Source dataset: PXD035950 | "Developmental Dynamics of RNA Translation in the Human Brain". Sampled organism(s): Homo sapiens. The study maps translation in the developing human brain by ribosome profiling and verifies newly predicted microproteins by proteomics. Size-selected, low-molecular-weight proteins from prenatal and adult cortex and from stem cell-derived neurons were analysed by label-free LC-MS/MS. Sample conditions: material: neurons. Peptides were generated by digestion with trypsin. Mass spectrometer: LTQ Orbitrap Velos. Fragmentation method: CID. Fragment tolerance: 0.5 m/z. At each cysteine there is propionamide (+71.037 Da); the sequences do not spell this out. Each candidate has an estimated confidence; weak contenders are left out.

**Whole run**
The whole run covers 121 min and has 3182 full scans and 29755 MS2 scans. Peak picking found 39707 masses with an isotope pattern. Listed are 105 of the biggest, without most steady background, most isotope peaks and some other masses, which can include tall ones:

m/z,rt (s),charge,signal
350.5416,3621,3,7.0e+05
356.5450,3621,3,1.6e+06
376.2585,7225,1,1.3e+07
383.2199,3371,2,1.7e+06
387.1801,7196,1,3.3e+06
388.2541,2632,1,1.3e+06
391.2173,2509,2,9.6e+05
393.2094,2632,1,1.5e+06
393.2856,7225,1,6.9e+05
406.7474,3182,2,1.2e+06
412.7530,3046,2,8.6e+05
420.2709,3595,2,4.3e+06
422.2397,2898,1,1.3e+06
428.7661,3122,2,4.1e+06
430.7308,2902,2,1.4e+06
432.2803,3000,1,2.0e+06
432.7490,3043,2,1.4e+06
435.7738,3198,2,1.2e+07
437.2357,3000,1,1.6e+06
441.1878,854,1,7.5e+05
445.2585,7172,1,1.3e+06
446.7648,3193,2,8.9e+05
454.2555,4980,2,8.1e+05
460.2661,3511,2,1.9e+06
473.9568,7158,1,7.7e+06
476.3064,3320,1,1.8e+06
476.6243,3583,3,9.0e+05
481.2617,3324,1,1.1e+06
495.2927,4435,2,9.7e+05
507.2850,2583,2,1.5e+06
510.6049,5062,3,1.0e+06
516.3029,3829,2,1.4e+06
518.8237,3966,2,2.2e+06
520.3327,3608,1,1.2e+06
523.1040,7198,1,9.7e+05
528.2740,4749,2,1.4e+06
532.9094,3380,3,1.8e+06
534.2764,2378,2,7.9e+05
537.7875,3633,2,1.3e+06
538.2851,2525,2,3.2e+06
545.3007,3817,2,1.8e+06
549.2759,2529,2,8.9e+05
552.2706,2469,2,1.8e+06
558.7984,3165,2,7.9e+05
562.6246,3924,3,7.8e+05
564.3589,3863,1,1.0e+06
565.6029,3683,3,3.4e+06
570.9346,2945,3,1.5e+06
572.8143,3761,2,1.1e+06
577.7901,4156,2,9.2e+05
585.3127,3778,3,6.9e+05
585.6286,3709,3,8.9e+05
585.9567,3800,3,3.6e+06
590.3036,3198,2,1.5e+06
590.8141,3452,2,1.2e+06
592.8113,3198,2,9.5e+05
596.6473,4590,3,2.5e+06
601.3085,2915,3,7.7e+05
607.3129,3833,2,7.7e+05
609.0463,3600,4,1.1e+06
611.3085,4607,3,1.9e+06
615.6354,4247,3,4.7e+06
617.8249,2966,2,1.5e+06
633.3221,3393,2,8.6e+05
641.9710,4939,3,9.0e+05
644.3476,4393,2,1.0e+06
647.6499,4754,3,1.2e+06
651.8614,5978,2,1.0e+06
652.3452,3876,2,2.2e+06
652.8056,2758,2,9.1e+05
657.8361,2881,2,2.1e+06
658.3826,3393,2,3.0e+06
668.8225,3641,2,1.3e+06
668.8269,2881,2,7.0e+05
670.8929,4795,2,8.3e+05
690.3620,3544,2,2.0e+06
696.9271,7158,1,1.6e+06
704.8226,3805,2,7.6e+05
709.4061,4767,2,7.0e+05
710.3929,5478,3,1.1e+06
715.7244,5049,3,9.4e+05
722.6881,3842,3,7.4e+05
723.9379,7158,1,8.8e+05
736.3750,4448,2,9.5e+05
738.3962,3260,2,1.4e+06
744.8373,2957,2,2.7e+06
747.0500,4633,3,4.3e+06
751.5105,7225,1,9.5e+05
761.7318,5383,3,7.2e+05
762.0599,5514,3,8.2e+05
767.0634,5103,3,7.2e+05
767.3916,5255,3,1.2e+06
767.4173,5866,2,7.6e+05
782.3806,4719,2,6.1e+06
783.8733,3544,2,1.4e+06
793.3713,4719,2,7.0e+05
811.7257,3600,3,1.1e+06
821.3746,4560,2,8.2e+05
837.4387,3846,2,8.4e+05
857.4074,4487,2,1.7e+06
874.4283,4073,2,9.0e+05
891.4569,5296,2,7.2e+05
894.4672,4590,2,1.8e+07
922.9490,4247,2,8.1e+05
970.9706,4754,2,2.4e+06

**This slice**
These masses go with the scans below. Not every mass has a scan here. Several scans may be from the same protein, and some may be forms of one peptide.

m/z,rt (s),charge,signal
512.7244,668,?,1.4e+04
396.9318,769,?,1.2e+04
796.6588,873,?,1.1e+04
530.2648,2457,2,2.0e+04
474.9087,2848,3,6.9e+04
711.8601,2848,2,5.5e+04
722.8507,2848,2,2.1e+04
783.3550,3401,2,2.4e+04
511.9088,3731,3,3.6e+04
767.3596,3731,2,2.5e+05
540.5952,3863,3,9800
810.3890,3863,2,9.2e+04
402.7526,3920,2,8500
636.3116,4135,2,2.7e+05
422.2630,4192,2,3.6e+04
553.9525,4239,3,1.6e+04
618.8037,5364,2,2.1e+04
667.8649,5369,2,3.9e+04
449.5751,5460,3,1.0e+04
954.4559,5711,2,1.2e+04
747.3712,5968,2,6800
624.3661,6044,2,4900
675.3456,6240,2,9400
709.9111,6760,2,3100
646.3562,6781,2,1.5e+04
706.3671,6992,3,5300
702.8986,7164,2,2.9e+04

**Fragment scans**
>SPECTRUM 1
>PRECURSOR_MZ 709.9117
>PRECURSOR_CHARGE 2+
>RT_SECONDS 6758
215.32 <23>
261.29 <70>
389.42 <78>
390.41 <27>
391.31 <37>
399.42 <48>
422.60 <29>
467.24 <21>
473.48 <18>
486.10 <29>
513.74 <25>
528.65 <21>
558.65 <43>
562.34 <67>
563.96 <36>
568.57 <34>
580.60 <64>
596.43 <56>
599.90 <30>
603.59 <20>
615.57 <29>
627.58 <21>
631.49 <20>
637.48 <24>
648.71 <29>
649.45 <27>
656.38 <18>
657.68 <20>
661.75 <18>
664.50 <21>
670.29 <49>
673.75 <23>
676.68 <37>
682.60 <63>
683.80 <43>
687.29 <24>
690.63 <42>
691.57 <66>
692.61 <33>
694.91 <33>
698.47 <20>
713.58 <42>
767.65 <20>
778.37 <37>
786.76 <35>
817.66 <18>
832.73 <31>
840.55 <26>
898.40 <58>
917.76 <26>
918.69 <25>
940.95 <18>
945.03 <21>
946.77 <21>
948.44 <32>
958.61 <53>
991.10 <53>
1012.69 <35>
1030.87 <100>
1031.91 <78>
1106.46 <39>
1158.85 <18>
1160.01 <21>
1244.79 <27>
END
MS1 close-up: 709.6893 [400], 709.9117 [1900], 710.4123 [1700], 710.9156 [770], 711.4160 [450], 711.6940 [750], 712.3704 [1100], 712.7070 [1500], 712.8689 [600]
What it could be:
- TLVFDVELLKLE (fairly confident, 95%)
Annotated peaks: b2+ 215.32, y2+ 261.29, y3+ 389.42, y3+ isotope 390.41, y7++ 422.60, y5+ 615.57, b8+ 917.76, y8+ 958.61, b9-H2O+ 1012.69, b9+ 1030.87, b9+ isotope 1031.91, b10+ 1158.85

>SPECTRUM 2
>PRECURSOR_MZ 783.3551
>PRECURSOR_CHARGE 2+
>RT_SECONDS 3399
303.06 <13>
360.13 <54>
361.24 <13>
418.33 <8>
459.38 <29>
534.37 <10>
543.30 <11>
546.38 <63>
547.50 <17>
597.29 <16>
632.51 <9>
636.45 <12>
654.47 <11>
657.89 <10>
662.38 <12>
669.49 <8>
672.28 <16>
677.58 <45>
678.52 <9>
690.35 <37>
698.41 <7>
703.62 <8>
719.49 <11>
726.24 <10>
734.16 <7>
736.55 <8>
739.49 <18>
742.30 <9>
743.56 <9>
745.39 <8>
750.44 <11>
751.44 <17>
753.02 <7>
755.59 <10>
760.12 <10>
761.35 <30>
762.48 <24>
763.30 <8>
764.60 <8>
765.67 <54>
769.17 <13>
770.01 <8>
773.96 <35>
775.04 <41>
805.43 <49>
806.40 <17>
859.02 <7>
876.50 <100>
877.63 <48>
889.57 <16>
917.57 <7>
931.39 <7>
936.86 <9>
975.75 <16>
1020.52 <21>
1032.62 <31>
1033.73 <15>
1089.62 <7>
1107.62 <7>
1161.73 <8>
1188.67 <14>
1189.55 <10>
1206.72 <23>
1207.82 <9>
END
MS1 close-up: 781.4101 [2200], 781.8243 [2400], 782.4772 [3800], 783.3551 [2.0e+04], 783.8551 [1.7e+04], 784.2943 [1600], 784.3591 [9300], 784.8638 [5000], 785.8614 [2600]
What it could be:
- GW[Dioxidation]EEGVAQMSVGQR (fairly confident, 85%)
Annotated peaks: y3+ 360.13, y3+ isotope 361.24, y4+ 459.38, b4+ 534.37, y5+ 546.38, y5+ isotope 547.50, a6+ 662.38, b6-H2O+ 672.28, y6+ 677.58, y6+ isotope 678.52, b6+ 690.35, b7+ 761.35, parent-H2O++ 773.96, y7+ 805.43, y7+ isotope 806.40, y8+ 876.50, y8+ isotope 877.63, b8+ 889.57, b9+ 1020.52, y10+ 1032.62, y10+ isotope 1033.73, b10-H2O+ 1089.62, b10+ 1107.62, y11+ 1161.73, b11-H2O+ 1188.67, b11+ 1206.72, b11+ isotope 1207.82

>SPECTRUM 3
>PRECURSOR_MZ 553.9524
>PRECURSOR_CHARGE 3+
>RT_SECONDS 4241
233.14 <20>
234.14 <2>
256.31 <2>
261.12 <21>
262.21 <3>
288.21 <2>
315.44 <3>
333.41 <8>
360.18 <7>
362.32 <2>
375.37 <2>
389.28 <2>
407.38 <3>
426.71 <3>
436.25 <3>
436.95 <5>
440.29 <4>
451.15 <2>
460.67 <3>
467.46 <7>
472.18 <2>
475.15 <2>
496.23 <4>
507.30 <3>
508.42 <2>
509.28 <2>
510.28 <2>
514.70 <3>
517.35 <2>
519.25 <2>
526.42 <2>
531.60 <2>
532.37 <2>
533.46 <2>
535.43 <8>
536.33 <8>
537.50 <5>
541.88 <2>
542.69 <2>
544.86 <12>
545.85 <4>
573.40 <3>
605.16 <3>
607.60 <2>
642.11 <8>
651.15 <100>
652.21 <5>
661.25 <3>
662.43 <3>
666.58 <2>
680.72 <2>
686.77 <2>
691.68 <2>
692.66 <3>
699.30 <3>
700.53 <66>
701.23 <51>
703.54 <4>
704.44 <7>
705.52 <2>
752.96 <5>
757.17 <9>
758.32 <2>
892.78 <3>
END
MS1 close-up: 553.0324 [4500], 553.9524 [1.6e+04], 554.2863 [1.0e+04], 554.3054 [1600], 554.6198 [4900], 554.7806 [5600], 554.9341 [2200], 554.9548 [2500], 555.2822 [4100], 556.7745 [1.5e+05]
What it could be:
- FLVPDHVNM[Dioxidation]SELVK (leaning, 80%)
Annotated peaks: a2+ 233.14, b2+ 261.12, b3+ 360.18, y9++ 544.86, y11++ or b11++ 651.15, y12++ 700.53, y13++ or b13++ 757.17

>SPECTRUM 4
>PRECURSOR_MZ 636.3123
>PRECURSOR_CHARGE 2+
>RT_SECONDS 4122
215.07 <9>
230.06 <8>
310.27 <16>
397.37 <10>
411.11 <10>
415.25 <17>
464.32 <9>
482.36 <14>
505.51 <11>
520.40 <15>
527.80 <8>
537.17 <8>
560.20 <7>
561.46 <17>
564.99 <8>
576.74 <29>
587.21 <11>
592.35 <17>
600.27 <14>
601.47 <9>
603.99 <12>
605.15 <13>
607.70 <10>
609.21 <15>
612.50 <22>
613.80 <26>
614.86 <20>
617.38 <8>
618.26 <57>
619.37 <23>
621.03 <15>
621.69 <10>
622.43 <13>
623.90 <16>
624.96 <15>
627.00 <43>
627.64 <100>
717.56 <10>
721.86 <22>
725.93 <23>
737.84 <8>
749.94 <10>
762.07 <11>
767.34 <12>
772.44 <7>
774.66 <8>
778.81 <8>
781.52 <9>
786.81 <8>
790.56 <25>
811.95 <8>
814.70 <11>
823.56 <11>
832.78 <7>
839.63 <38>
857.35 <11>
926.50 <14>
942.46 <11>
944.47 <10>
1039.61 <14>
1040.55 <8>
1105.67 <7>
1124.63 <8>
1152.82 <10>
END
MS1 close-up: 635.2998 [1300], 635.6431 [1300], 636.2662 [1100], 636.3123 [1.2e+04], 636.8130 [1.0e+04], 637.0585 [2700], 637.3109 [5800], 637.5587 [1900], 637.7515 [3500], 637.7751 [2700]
What it could be:
- LTISPDYAYGAT (confident, 99%)
Annotated peaks: b2+ 215.07, y3-H2O+ 230.06, b3-H2O+ 310.27, b4-H2O+ 397.37, y4+ 411.11, b4+ 415.25, y5-H2O+ 464.32, y5+ 482.36, parent-H2O++ 627.64, b7-H2O+ 772.44, b7+ 790.56, y8+ 857.35, y9-H2O+ 926.50, y9+ 944.47, y10-H2O+ 1039.61, y10-H2O+ isotope 1040.55, a11+ 1124.63, b11+ 1152.82

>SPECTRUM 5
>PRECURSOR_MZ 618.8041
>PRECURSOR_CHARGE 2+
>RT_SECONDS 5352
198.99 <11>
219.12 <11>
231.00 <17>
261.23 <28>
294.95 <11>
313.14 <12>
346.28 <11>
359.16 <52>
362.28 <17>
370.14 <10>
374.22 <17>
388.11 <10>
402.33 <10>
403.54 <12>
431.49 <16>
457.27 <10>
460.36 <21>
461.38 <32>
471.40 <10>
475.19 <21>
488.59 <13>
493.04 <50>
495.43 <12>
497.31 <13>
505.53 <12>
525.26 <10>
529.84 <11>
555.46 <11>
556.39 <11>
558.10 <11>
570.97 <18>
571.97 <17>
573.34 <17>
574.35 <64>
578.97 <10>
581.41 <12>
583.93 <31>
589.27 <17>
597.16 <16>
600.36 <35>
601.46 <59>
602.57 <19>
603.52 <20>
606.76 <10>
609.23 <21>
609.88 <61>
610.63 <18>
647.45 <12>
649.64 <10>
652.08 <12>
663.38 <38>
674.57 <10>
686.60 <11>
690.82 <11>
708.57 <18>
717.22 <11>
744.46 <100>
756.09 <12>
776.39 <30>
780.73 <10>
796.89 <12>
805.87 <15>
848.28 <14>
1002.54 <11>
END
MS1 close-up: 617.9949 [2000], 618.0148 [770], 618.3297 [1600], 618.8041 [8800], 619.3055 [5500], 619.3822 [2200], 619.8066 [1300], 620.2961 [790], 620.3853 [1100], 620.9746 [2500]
What it could be:
- FVDVLGLEEES (confident, 99%)
Annotated peaks: a2+ 219.12, b3+ 362.28, b4+ 461.38, y4-H2O+ 475.19, y4+ 493.04, b5-H2O+ 556.39, b5+ 574.35, parent-H2O++ 609.88, y6+ 663.38, b7+ 744.46, y7+ 776.39, b9+ 1002.54

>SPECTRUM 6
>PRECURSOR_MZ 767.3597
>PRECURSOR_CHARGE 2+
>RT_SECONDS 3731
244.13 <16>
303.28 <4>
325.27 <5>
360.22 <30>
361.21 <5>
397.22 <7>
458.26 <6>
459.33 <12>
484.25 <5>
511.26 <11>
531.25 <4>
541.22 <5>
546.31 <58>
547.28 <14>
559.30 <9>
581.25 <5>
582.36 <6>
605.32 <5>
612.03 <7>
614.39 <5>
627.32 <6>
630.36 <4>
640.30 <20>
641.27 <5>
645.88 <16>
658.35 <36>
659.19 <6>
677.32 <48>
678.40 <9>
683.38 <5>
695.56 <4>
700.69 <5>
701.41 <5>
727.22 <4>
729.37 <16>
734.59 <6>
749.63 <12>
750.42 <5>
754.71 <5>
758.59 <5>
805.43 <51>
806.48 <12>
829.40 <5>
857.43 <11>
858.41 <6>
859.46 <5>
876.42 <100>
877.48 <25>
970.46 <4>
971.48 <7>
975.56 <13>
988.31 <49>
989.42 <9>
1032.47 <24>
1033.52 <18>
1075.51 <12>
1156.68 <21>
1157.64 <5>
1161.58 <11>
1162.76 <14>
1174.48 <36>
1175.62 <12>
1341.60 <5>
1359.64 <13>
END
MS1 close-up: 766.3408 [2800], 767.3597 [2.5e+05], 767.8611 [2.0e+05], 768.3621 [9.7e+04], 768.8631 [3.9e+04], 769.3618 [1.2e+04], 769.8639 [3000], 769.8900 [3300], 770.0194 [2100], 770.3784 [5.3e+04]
Relative to scan 2, this peptide measures about 31.99 Da lighter. Shared peaks include that scan's y3+, y4+, y5+, y6+, y7+, y8+, y10+ and y11+. Shifted by that mass: that scan's b6+ to 658.35, b7+ to 729.37, b8+ to 857.43, b9+ to 988.31, b10+ to 1075.51.
What it could be:
- GWEEGVAQMSVGQR (confident, 99%)
Annotated peaks: b2+ 244.13, y2+ 303.28, y3+ 360.22, y3+ isotope 361.21, y4+ 459.33, b4-H2O+ 484.25, a5+ 531.25, b5-H2O+ 541.22, y5+ 546.31, y5+ isotope 547.28, b5+ 559.30, y11++ 581.25, a6+ 630.36, b6-H2O+ 640.30, y12++ 645.88, b6+ 658.35, b6+ isotope 659.19, y6+ 677.32, y6+ isotope 678.40, a7+ 701.41, b7+ 729.37, parent-H2O++ 758.59, y7+ 805.43, y7+ isotope 806.48, a8+ 829.40, b8+ 857.43, y8+ 876.42, y8+ isotope 877.48, b9-H2O+ 970.46, b9-NH3+ 971.48, y9+ 975.56, b9+ 988.31, b9+ isotope 989.42, y10+ 1032.47, y10+ isotope 1033.52, b10+ 1075.51, y11+ 1161.58, b11+ 1174.48, b11+ isotope 1175.62, b13-H2O+ 1341.60, b13+ 1359.64

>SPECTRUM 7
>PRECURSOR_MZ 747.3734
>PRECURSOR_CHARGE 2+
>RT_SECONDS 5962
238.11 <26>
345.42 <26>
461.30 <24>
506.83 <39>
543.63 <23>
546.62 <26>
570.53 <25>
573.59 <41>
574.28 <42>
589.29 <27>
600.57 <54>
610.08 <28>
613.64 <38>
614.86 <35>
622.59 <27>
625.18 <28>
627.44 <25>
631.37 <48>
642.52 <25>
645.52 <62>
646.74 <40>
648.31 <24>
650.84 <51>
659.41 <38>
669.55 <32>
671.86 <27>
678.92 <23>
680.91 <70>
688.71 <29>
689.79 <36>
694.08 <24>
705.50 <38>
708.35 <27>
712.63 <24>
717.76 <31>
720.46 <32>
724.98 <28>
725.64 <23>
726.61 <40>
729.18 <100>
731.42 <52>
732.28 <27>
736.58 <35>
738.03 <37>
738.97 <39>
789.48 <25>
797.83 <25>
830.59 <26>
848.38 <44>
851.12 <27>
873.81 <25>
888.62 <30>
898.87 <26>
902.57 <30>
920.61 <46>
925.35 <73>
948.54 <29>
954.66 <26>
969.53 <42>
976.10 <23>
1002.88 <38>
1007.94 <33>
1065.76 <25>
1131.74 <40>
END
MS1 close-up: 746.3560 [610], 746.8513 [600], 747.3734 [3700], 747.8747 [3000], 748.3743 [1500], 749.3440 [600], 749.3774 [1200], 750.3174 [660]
Relative to scan 5, the neutral mass is about 257.14 Da heavier. The peaks in common include that scan's b4+ and b5+. Moved by the same mass: that scan's y6+ to 920.61 (y9+ here).
What it could be:
- FVDVLGLEEESLGS (tentative, 50%)
Annotated peaks: b4+ 461.30, a5+ 546.62, b5+ 574.28, b6+ 631.37, b7-H2O+ 726.61, b8+ 873.81, y9-H2O+ 902.57, y9+ 920.61, b10+ 1131.74

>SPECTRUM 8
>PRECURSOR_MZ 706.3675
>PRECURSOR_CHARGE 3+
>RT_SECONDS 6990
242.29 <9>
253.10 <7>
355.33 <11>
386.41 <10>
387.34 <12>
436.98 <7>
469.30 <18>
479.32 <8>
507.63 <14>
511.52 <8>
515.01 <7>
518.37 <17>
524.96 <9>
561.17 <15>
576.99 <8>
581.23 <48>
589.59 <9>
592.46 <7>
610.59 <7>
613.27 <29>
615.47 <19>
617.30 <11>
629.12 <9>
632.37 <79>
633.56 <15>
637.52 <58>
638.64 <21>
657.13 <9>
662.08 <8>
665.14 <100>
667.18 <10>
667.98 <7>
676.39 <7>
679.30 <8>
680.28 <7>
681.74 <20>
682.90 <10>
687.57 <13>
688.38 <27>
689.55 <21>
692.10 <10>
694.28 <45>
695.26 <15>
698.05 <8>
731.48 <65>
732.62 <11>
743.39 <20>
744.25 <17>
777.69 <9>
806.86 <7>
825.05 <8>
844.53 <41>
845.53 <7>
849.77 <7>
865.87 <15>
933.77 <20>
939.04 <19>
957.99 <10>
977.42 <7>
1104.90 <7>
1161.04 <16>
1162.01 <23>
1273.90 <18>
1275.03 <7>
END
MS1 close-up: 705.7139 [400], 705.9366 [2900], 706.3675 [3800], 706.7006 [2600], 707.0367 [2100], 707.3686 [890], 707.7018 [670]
What it could be:
- LQLNPTQAFFLLVNQHSM[Oxidation] (confident, 99%)
Annotated peaks: b2+ 242.29, y2+ 253.10, b3+ 355.33, b4+ 469.30, b9++ 507.63, y4+ 518.37, b10++ 581.23, y5+ 632.37, y5+ isotope 633.56, b11++ 637.52, y11++ 662.08, b12++ 694.28, y6+ 731.48, y6+ isotope 732.62, y14++ 825.05, y7+ 844.53, y7+ isotope 845.53, b11+ 1273.90, b11+ isotope 1275.03

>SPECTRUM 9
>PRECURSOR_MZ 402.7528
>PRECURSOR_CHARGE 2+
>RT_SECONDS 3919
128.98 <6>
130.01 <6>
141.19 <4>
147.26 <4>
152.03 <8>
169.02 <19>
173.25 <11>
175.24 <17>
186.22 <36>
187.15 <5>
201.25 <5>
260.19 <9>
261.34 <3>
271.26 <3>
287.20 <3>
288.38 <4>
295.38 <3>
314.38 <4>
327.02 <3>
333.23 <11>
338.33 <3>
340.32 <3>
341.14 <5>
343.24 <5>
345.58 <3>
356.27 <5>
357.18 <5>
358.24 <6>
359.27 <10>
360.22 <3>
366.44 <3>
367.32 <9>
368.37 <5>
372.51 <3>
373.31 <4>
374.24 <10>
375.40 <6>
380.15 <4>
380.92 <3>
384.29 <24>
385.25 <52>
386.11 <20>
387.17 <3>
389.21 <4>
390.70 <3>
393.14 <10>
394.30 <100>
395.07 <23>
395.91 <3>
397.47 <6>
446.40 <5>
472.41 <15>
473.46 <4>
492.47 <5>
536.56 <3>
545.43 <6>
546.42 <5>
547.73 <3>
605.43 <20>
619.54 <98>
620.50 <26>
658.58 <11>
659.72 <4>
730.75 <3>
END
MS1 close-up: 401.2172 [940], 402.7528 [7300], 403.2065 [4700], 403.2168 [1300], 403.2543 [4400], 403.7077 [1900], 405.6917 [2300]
What it could be:
- GQFLVLK (confident, 99%)
Annotated peaks: y1+ 147.26, b2-NH3+ 169.02, b2+ 186.22, y2+ 260.19, b3+ 333.23, y3+ 359.27, y3+ isotope 360.22, y6++ 374.24, b4+ 446.40, y4+ 472.41, y4+ isotope 473.46, b5+ 545.43, y5+ 619.54, y5+ isotope 620.50, b6+ 658.58, b6+ isotope 659.72

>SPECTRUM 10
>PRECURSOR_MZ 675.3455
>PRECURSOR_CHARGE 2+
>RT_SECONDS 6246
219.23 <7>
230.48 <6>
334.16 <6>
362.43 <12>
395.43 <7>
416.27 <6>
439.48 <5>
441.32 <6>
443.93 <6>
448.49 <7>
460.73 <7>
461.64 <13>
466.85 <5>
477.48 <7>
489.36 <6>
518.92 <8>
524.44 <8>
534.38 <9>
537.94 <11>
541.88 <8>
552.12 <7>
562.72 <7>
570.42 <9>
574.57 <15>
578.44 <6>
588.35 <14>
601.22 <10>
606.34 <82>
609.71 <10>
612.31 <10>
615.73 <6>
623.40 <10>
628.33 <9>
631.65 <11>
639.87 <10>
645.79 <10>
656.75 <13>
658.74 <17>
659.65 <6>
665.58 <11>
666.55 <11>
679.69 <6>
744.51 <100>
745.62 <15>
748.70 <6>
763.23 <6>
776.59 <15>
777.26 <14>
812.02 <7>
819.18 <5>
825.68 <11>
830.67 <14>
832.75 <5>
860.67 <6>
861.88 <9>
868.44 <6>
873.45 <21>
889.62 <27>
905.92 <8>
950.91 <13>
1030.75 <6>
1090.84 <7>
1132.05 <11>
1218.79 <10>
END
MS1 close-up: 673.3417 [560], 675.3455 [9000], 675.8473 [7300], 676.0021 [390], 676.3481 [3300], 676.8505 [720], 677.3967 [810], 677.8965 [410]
Relative to scan 5, this peptide measures about 113.08 Da heavier. Recurring here: scan 5's b3+, b4+, b5+ and b7+. Moved by the same mass: that scan's y4+ to 606.34 (y5+ here), y6+ to 776.59 (y7+ here), y7+ to 889.62 (y8+ here).
What it could be:
- FVDVLGLEEESL (confident, 99%)
Annotated peaks: b3+ 362.43, b4+ 461.64, y4+ 477.48, b5+ 574.57, y5+ 606.34, b6+ 631.65, b7+ 744.51, b7+ isotope 745.62, y7+ 776.59, b8+ 873.45, y8+ 889.62, b11+ 1218.79

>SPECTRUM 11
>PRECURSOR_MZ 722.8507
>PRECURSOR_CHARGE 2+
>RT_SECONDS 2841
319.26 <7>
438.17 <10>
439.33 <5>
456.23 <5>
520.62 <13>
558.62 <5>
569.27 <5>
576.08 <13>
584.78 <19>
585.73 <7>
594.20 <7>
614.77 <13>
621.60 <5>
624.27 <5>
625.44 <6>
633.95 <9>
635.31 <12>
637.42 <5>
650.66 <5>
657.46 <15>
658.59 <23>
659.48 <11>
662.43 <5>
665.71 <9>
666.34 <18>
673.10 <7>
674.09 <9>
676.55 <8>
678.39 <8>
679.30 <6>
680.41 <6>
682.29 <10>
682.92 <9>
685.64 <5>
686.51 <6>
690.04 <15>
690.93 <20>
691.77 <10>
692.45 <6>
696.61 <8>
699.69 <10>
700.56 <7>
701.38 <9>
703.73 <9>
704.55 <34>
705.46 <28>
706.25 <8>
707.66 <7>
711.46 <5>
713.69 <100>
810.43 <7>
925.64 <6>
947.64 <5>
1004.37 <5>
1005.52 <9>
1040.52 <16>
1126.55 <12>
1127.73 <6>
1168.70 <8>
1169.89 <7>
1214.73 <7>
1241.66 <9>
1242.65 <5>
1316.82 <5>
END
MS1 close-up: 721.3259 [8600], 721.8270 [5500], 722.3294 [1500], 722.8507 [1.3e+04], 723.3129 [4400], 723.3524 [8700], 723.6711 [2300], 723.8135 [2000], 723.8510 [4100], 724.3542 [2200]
What it could be:
- LYKDDQLLDDGK and a sodium ion in place of a proton (+21.982 Da), position not fixed by the fragments (fairly confident, 90%)
Annotated peaks: y3+ 319.26, y4-H2O+ 438.17, y4+ 456.23, y5+ 569.27, y10++ 584.78, b5+ 635.31, y11-H2O++ 657.46, y11++ 666.34, y6+ 682.29, parent-H2O++ 713.69, y7+ 810.43, y9+ 1040.52, b9+ 1126.55, b9+ isotope 1127.73, y10+ 1168.70, y10+ isotope 1169.89, b10+ 1241.66, b10+ isotope 1242.65

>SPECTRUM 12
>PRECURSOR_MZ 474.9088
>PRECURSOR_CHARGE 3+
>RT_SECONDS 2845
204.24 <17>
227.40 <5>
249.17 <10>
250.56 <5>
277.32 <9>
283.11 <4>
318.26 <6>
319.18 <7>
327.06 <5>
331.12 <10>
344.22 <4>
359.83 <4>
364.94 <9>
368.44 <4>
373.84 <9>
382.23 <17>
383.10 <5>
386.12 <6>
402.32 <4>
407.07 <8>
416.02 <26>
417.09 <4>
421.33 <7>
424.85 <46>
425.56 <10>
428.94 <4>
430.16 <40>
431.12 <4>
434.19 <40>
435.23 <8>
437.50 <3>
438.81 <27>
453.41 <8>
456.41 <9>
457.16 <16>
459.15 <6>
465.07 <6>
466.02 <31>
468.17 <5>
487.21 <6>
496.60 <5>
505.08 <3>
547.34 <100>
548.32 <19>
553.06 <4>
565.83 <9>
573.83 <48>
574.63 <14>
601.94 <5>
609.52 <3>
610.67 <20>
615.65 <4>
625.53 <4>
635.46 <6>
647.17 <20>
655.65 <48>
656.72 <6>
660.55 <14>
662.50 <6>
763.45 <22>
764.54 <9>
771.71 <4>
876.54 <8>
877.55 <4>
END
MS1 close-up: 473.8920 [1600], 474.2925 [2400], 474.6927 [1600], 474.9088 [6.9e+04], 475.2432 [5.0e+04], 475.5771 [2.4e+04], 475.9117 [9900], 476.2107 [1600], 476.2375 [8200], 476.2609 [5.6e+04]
Against scan 11, the neutral mass is about 21.98 Da lighter. The peaks in common include scan 11's b5+ and y3+. Shifted by that mass, divided by the ion's charge: scan 11's y4+ to 434.19, y5+ to 547.34, y6+ to 660.55, y10++ to 573.83, y11++ to 655.65.
What it could be:
- LYKDDQLLDDGK (confident, 99%)
Annotated peaks: y2+ 204.24, a2+ 249.17, b2+ 277.32, b5++ 318.26, y3+ 319.18, y6++ 331.12, b6++ 382.23, y4+ 434.19, y4+ isotope 435.23, b7++ 438.81, y5+ 547.34, y5+ isotope 548.32, b9++ 553.06, y10++ 573.83, b10++ 610.67, b5+ 635.46, y11++ 655.65, y6+ 660.55, b6+ 763.45, b6+ isotope 764.54, b7+ 876.54, b7+ isotope 877.55

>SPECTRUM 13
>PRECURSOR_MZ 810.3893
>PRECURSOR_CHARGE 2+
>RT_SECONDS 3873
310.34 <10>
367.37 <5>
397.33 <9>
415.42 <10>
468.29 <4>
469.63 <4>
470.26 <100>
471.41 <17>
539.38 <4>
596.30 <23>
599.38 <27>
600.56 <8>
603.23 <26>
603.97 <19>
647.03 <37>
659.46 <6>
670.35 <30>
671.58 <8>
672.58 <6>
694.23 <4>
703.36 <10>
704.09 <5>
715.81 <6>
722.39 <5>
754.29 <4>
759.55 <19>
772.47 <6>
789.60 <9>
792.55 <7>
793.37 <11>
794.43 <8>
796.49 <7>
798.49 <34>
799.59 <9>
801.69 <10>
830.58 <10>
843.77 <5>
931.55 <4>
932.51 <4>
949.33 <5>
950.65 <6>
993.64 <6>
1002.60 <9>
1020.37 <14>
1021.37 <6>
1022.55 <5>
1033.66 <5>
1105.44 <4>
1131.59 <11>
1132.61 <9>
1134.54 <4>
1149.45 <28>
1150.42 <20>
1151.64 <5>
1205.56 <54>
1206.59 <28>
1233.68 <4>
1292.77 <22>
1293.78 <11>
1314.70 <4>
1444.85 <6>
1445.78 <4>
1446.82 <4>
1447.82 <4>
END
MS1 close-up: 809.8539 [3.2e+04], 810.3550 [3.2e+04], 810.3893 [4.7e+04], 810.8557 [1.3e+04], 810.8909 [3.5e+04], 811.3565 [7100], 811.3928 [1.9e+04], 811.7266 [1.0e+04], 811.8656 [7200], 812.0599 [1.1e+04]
Relative to scan 4, the neutral mass is about 348.15 Da heavier. The peaks in common include scan 4's b4+. Shifted by that mass: scan 4's y4+ to 759.55 (y8+ here), y5+ to 830.58 (y9+ here), y8+ to 1205.56 (y12+ here).
What it could be:
- LTISPDYAYGATGHPG (confident, 99%)
Annotated peaks: y3+ or b3-H2O+ 310.34, y4+ 367.37, b4-H2O+ 397.33, b4+ 415.42, y5+ 468.29, y6+ 539.38, y7+ 596.30, y13++ 647.03, y14++ 703.36, y8+ 759.55, b7-H2O+ 772.47, parent-H2O++ 801.69, y9+ 830.58, y10+ 993.64, y12+ 1205.56, y12+ isotope 1206.59, y13+ or b13-H2O+ 1292.77, b14+ 1447.82

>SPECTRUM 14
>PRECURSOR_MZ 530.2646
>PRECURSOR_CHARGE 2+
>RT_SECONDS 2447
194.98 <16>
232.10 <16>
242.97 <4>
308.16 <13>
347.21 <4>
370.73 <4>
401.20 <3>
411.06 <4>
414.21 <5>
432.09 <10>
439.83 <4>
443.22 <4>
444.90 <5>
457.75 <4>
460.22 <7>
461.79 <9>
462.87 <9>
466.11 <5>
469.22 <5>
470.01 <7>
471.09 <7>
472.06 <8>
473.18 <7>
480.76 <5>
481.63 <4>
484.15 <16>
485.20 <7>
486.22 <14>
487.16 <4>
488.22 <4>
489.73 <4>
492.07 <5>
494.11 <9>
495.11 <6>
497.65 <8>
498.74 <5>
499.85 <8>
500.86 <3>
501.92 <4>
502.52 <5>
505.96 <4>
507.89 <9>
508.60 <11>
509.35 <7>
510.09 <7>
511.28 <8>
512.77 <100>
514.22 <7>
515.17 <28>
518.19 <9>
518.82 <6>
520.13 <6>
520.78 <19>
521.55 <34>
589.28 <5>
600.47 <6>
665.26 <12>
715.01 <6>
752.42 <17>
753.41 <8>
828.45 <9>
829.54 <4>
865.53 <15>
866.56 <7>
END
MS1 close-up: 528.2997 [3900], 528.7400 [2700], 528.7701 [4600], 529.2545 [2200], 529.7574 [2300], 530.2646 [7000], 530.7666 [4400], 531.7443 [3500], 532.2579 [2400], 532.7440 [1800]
What it could be:
- GHLYELDGR (confident, 99%)
Annotated peaks: b2+ 194.98, y2+ 232.10, b3+ 308.16, y3+ 347.21, y4+ 460.22, parent-H2O++ 521.55, y5+ 589.28, b5+ 600.47, y6+ 752.42, y6+ isotope 753.41, b7+ 828.45, b7+ isotope 829.54, y7+ 865.53, y7+ isotope 866.56

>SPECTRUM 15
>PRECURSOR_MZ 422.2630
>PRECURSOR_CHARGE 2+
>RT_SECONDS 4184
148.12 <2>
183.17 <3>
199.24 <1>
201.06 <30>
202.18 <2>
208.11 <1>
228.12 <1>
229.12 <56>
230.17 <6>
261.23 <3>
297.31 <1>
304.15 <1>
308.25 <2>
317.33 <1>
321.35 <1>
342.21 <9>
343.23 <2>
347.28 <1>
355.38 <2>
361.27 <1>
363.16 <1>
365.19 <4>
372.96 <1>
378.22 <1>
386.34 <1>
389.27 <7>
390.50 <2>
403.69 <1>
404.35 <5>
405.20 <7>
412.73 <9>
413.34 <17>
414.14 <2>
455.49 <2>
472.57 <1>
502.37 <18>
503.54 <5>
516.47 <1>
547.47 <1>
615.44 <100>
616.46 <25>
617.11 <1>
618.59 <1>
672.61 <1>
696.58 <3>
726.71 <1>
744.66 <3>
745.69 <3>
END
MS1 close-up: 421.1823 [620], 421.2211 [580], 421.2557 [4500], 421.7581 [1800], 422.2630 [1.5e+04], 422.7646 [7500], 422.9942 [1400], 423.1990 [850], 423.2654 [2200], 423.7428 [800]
What it could be:
- VELLKLE (tentative, 50%)
- VELLKIE (tentative, 50%)
The sequence fits with Ile and with Leu.
Annotated peaks (best match): a2+ 201.06, b2+ 229.12, y2+ 261.23, b3+ 342.21, y3+ 389.27, parent-H2O++ 413.34, y4+ 502.37, y4+ isotope 503.54, y5+ 615.44, y5+ isotope 616.46, b6+ 696.58

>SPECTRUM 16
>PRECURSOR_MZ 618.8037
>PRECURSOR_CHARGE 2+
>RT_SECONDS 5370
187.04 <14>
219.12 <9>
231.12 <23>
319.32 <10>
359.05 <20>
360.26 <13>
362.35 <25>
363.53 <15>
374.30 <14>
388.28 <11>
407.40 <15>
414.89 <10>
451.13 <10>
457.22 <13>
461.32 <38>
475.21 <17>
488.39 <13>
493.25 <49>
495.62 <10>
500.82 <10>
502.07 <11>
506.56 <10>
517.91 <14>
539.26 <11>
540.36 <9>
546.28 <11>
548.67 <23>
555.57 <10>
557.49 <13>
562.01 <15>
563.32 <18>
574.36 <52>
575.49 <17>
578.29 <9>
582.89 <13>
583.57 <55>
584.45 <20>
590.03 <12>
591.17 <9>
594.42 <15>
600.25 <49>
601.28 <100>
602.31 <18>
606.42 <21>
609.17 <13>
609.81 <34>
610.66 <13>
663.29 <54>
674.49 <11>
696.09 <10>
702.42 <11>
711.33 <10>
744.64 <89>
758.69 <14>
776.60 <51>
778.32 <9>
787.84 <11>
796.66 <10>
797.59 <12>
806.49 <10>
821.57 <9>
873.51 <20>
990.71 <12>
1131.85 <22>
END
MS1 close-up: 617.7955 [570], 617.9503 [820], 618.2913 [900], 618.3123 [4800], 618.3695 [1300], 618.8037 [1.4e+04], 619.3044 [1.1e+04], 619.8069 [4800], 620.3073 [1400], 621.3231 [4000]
Same precursor as scan 5 and at about the same time. Recurring here: that scan's b3+, b4+, b5+, b7+, y4+, y6+ and y7+.
What it could be:
- FVDVLGLEEES (confident, 99%)
Annotated peaks: a2+ 219.12, b3+ 362.35, b4+ 461.32, y4-H2O+ 475.21, y4+ 493.25, b5+ 574.36, b5+ isotope 575.49, y5+ 606.42, parent-H2O++ 609.81, y6+ 663.29, b7+ 744.64, y7+ 776.60, b8+ 873.51, y9+ 990.71, b10+ 1131.85

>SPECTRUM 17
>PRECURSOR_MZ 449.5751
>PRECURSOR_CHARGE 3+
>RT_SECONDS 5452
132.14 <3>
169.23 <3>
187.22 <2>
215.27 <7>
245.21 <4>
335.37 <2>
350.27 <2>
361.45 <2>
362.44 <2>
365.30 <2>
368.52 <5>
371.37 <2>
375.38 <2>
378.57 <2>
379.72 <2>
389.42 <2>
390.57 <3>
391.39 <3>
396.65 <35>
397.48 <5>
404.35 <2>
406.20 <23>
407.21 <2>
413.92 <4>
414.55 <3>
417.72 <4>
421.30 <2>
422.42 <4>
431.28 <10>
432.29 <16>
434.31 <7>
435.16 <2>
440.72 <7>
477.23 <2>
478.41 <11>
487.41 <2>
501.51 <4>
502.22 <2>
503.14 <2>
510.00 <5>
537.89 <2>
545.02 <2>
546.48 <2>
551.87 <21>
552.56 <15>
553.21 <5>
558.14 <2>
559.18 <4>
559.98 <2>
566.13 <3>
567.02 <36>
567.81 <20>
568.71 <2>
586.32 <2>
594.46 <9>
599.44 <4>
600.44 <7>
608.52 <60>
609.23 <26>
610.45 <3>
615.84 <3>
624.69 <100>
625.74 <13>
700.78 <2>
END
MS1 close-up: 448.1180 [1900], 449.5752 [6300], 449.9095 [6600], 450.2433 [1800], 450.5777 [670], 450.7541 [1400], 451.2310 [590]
What it could be:
- VDDKVNFHFIL (fairly confident, 90%)
Annotated peaks: y1+ 132.14, b2+ 215.27, y2+ 245.21, b10+++ 406.20, b8++ 478.41, b9++ 551.87, y9++ 567.02, b10++ 608.52, y10++ 624.69

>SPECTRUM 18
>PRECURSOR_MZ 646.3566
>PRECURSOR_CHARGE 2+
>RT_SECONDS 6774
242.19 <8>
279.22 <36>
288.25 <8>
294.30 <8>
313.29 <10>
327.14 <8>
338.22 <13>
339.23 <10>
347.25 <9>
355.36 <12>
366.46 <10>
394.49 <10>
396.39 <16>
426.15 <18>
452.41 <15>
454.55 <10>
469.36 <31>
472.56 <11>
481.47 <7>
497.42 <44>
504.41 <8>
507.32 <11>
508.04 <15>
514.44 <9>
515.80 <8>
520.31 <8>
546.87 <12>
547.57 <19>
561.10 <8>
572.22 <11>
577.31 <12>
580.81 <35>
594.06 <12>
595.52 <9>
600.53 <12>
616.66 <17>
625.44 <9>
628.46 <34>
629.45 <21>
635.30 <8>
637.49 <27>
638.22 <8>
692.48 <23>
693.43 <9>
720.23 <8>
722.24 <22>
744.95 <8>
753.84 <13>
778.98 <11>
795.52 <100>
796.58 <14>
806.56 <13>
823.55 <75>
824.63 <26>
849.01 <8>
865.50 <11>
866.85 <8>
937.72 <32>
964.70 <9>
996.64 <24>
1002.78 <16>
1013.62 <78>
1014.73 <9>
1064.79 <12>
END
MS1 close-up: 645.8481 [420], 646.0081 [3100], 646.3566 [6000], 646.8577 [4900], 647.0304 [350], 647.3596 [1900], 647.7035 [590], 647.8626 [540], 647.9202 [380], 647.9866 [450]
Compared with scan 8, this peptide measures about 825.38 Da lighter. Shared peaks include that scan's b2+, b3+ and b4+.
What it could be:
- LQLNPTQAFFL (confident, 99%)
Annotated peaks: b2+ 242.19, y2+ 279.22, b3-NH3+ 338.22, b3+ 355.36, b4-NH3+ 452.41, b4+ 469.36, y4+ 497.42, y5+ 625.44, parent-H2O++ 637.49, parent-NH3++ 638.22, b7+ 795.52, b7+ isotope 796.58, y7+ 823.55, y7+ isotope 824.63, y8+ 937.72, b9-NH3+ 996.64, b9+ 1013.62, b9+ isotope 1014.73

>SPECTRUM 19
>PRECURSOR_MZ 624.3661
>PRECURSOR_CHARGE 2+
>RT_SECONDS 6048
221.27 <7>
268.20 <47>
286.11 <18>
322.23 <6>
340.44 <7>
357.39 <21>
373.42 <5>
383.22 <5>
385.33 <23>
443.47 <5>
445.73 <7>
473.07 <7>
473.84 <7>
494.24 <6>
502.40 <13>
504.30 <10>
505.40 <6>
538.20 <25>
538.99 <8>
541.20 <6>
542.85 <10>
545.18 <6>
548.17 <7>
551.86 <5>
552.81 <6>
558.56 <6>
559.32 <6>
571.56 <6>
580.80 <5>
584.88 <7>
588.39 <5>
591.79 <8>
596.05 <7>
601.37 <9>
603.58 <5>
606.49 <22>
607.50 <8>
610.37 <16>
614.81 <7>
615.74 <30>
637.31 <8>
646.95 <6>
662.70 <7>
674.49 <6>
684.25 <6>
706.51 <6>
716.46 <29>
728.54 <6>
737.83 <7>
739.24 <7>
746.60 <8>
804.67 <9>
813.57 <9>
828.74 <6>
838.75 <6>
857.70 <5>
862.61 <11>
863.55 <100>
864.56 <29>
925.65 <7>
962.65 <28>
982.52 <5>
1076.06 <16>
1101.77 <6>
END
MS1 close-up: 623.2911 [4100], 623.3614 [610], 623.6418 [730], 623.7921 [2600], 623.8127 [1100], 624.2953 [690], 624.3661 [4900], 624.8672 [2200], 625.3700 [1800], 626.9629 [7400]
What it could be:
- ATLVFDVELLK (confident, 99%)
Annotated peaks: b3-H2O+ 268.20, b3+ 286.11, a4+ 357.39, y3+ 373.42, b4+ 385.33, y4+ 502.40, y5+ 601.37, parent-H2O++ 615.74, y6+ 716.46, b7-H2O+ 728.54, b7+ 746.60, y7+ 863.55, y7+ isotope 864.56, y8+ 962.65, b10+ 1101.77

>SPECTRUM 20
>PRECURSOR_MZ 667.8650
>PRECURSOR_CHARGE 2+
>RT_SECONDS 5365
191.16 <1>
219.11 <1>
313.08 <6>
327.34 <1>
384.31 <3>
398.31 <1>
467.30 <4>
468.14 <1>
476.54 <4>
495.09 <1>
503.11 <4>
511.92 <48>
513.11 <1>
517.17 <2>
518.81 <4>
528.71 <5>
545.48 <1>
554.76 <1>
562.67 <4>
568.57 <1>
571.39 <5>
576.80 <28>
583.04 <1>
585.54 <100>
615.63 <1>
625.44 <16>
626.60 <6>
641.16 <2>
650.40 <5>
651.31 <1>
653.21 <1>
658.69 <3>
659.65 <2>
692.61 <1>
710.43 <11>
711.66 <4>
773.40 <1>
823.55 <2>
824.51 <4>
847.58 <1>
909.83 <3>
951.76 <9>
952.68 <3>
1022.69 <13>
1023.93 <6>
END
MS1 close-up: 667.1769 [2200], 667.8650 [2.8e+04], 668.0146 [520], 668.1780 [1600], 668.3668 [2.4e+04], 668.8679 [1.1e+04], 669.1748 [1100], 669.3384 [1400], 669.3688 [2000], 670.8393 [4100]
What it could be:
- RLQLNPTQAFF (confident, 99%)
Annotated peaks: y2+ 313.08, y3+ 384.31, b8++ 476.54, b9++ 511.92, b10-NH3++ or b10-H2O++ 576.80, b10++ 585.54, b5+ 625.44, b5+ isotope 626.60, y6+ 710.43, b7+ 823.55, y7+ 824.51, b8+ 951.76, b8+ isotope 952.68, b9+ 1022.69

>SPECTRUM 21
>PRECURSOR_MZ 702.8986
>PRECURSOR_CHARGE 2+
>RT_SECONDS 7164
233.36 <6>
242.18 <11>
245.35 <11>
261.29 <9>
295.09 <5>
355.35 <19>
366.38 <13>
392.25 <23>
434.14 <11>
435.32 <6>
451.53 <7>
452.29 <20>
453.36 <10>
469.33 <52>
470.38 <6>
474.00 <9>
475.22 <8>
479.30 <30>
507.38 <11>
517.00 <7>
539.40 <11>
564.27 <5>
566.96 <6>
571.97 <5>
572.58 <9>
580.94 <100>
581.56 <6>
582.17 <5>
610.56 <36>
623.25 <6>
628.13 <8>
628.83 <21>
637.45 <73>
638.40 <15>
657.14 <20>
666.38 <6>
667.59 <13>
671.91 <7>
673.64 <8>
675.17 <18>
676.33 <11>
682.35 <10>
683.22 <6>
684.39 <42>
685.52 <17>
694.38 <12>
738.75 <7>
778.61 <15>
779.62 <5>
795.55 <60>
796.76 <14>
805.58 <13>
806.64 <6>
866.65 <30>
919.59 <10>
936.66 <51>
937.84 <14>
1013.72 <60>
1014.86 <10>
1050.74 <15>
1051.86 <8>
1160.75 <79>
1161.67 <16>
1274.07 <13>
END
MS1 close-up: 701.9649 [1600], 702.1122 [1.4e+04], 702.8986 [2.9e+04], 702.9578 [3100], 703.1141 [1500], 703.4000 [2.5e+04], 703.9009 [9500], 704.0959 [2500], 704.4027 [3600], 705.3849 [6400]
Against scan 18, this peptide measures about 113.08 Da heavier. The peaks in common include scan 18's b2+, b3+, b4+, b7+ and b9+. Shifted by that mass: that scan's y2+ to 392.25 (y3+ here), y4+ to 610.56 (y5+ here), y5+ to 738.75 (y6+ here), y7+ to 936.66 (y8+ here), y8+ to 1050.74 (y9+ here).
What it could be:
- LQLNPTQAFFLL (confident, 99%)
Annotated peaks: b2+ 242.18, y2+ 245.35, b3+ 355.35, y3+ 392.25, b4-H2O+ 451.53, b4-NH3+ 452.29, b4+ 469.33, b4+ isotope 470.38, y4+ 539.40, y5+ 610.56, b6+ 667.59, y6+ 738.75, b7-NH3+ 778.61, b7-NH3+ isotope 779.62, b7+ 795.55, b8+ 866.65, y8-NH3+ 919.59, y8+ 936.66, y8+ isotope 937.84, b9+ 1013.72, b9+ isotope 1014.86, y9+ 1050.74, y9+ isotope 1051.86, b10+ 1160.75, b10+ isotope 1161.67

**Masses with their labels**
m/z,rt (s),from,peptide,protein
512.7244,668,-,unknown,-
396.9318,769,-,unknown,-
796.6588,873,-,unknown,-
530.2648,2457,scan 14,GHLYELDGR,UCHL1 (or a close relative)
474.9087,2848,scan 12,LYKDDQLLDDGK,ELOB
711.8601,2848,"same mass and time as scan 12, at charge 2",LYKDDQLLDDGK,ELOB
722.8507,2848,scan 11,LYKDDQLLDDGK with a sodium ion in place of a proton (+21.982 Da) (unlocalised),ELOB
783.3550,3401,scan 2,GW[Dioxidation]EEGVAQMSVGQR,FKBP1A
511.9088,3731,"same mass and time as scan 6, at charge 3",GWEEGVAQMSVGQR,FKBP1A
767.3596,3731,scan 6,GWEEGVAQMSVGQR,FKBP1A
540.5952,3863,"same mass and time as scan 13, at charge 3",LTISPDYAYGATGHPG,FKBP1A (or a close relative)
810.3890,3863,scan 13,LTISPDYAYGATGHPG,FKBP1A (or a close relative)
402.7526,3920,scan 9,GQFLVLK,BANF1
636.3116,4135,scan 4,LTISPDYAYGAT,FKBP1A (or a close relative)
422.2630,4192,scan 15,VELLKLE (I or L uncertain),FKBP1A (or a close relative)
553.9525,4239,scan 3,FLVPDHVNM[Dioxidation]SELVK (uncertain),"MAP1LC3A, if the peptide is right"
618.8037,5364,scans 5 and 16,FVDVLGLEEES,UCHL1
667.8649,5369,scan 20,RLQLNPTQAFF,MAP1LC3A
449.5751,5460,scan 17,VDDKVNFHFIL,UCHL1
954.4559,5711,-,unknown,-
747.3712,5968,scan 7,FVDVLGLEEESLGS (uncertain),"UCHL1, if the peptide is right"
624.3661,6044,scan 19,ATLVFDVELLK,FKBP1A (or a close relative)
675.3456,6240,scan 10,FVDVLGLEEESL,UCHL1
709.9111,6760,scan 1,TLVFDVELLKLE,FKBP1A (or a close relative)
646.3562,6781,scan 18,LQLNPTQAFFL,MAP1LC3A
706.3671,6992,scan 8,LQLNPTQAFFLLVNQHSM[Oxidation],MAP1LC3A
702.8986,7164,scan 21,LQLNPTQAFFLL,MAP1LC3A

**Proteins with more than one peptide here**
- Scans 1, 2, 4, 6, 13, 15 and 19: 6 peptides of Peptidyl-prolyl cis-trans isomerase FKBP1A (FKBP1A, P62942). These scans cover residues 59-72, 75-90 and 96-108 of its 108 residues. 5 of the peptides could also come from a close relative.
- Scans 5, 10, 14, 16 and 17: 4 peptides of Ubiquitin carboxyl-terminal hydrolase isozyme L1 (UCHL1, P09936). These scans cover residues 28-39, 154-164 and 170-178 of its 223 residues. 1 of the peptides could also come from a close relative. Scan 7 may belong here too.
- Scans 8, 18, 20 and 21: 4 peptides of Microtubule-associated protein 1 light chain 3 alpha (MAP1LC3A, Q9H492). These scans cover residues 70-88 of its 121 residues. Scan 3 may belong here too.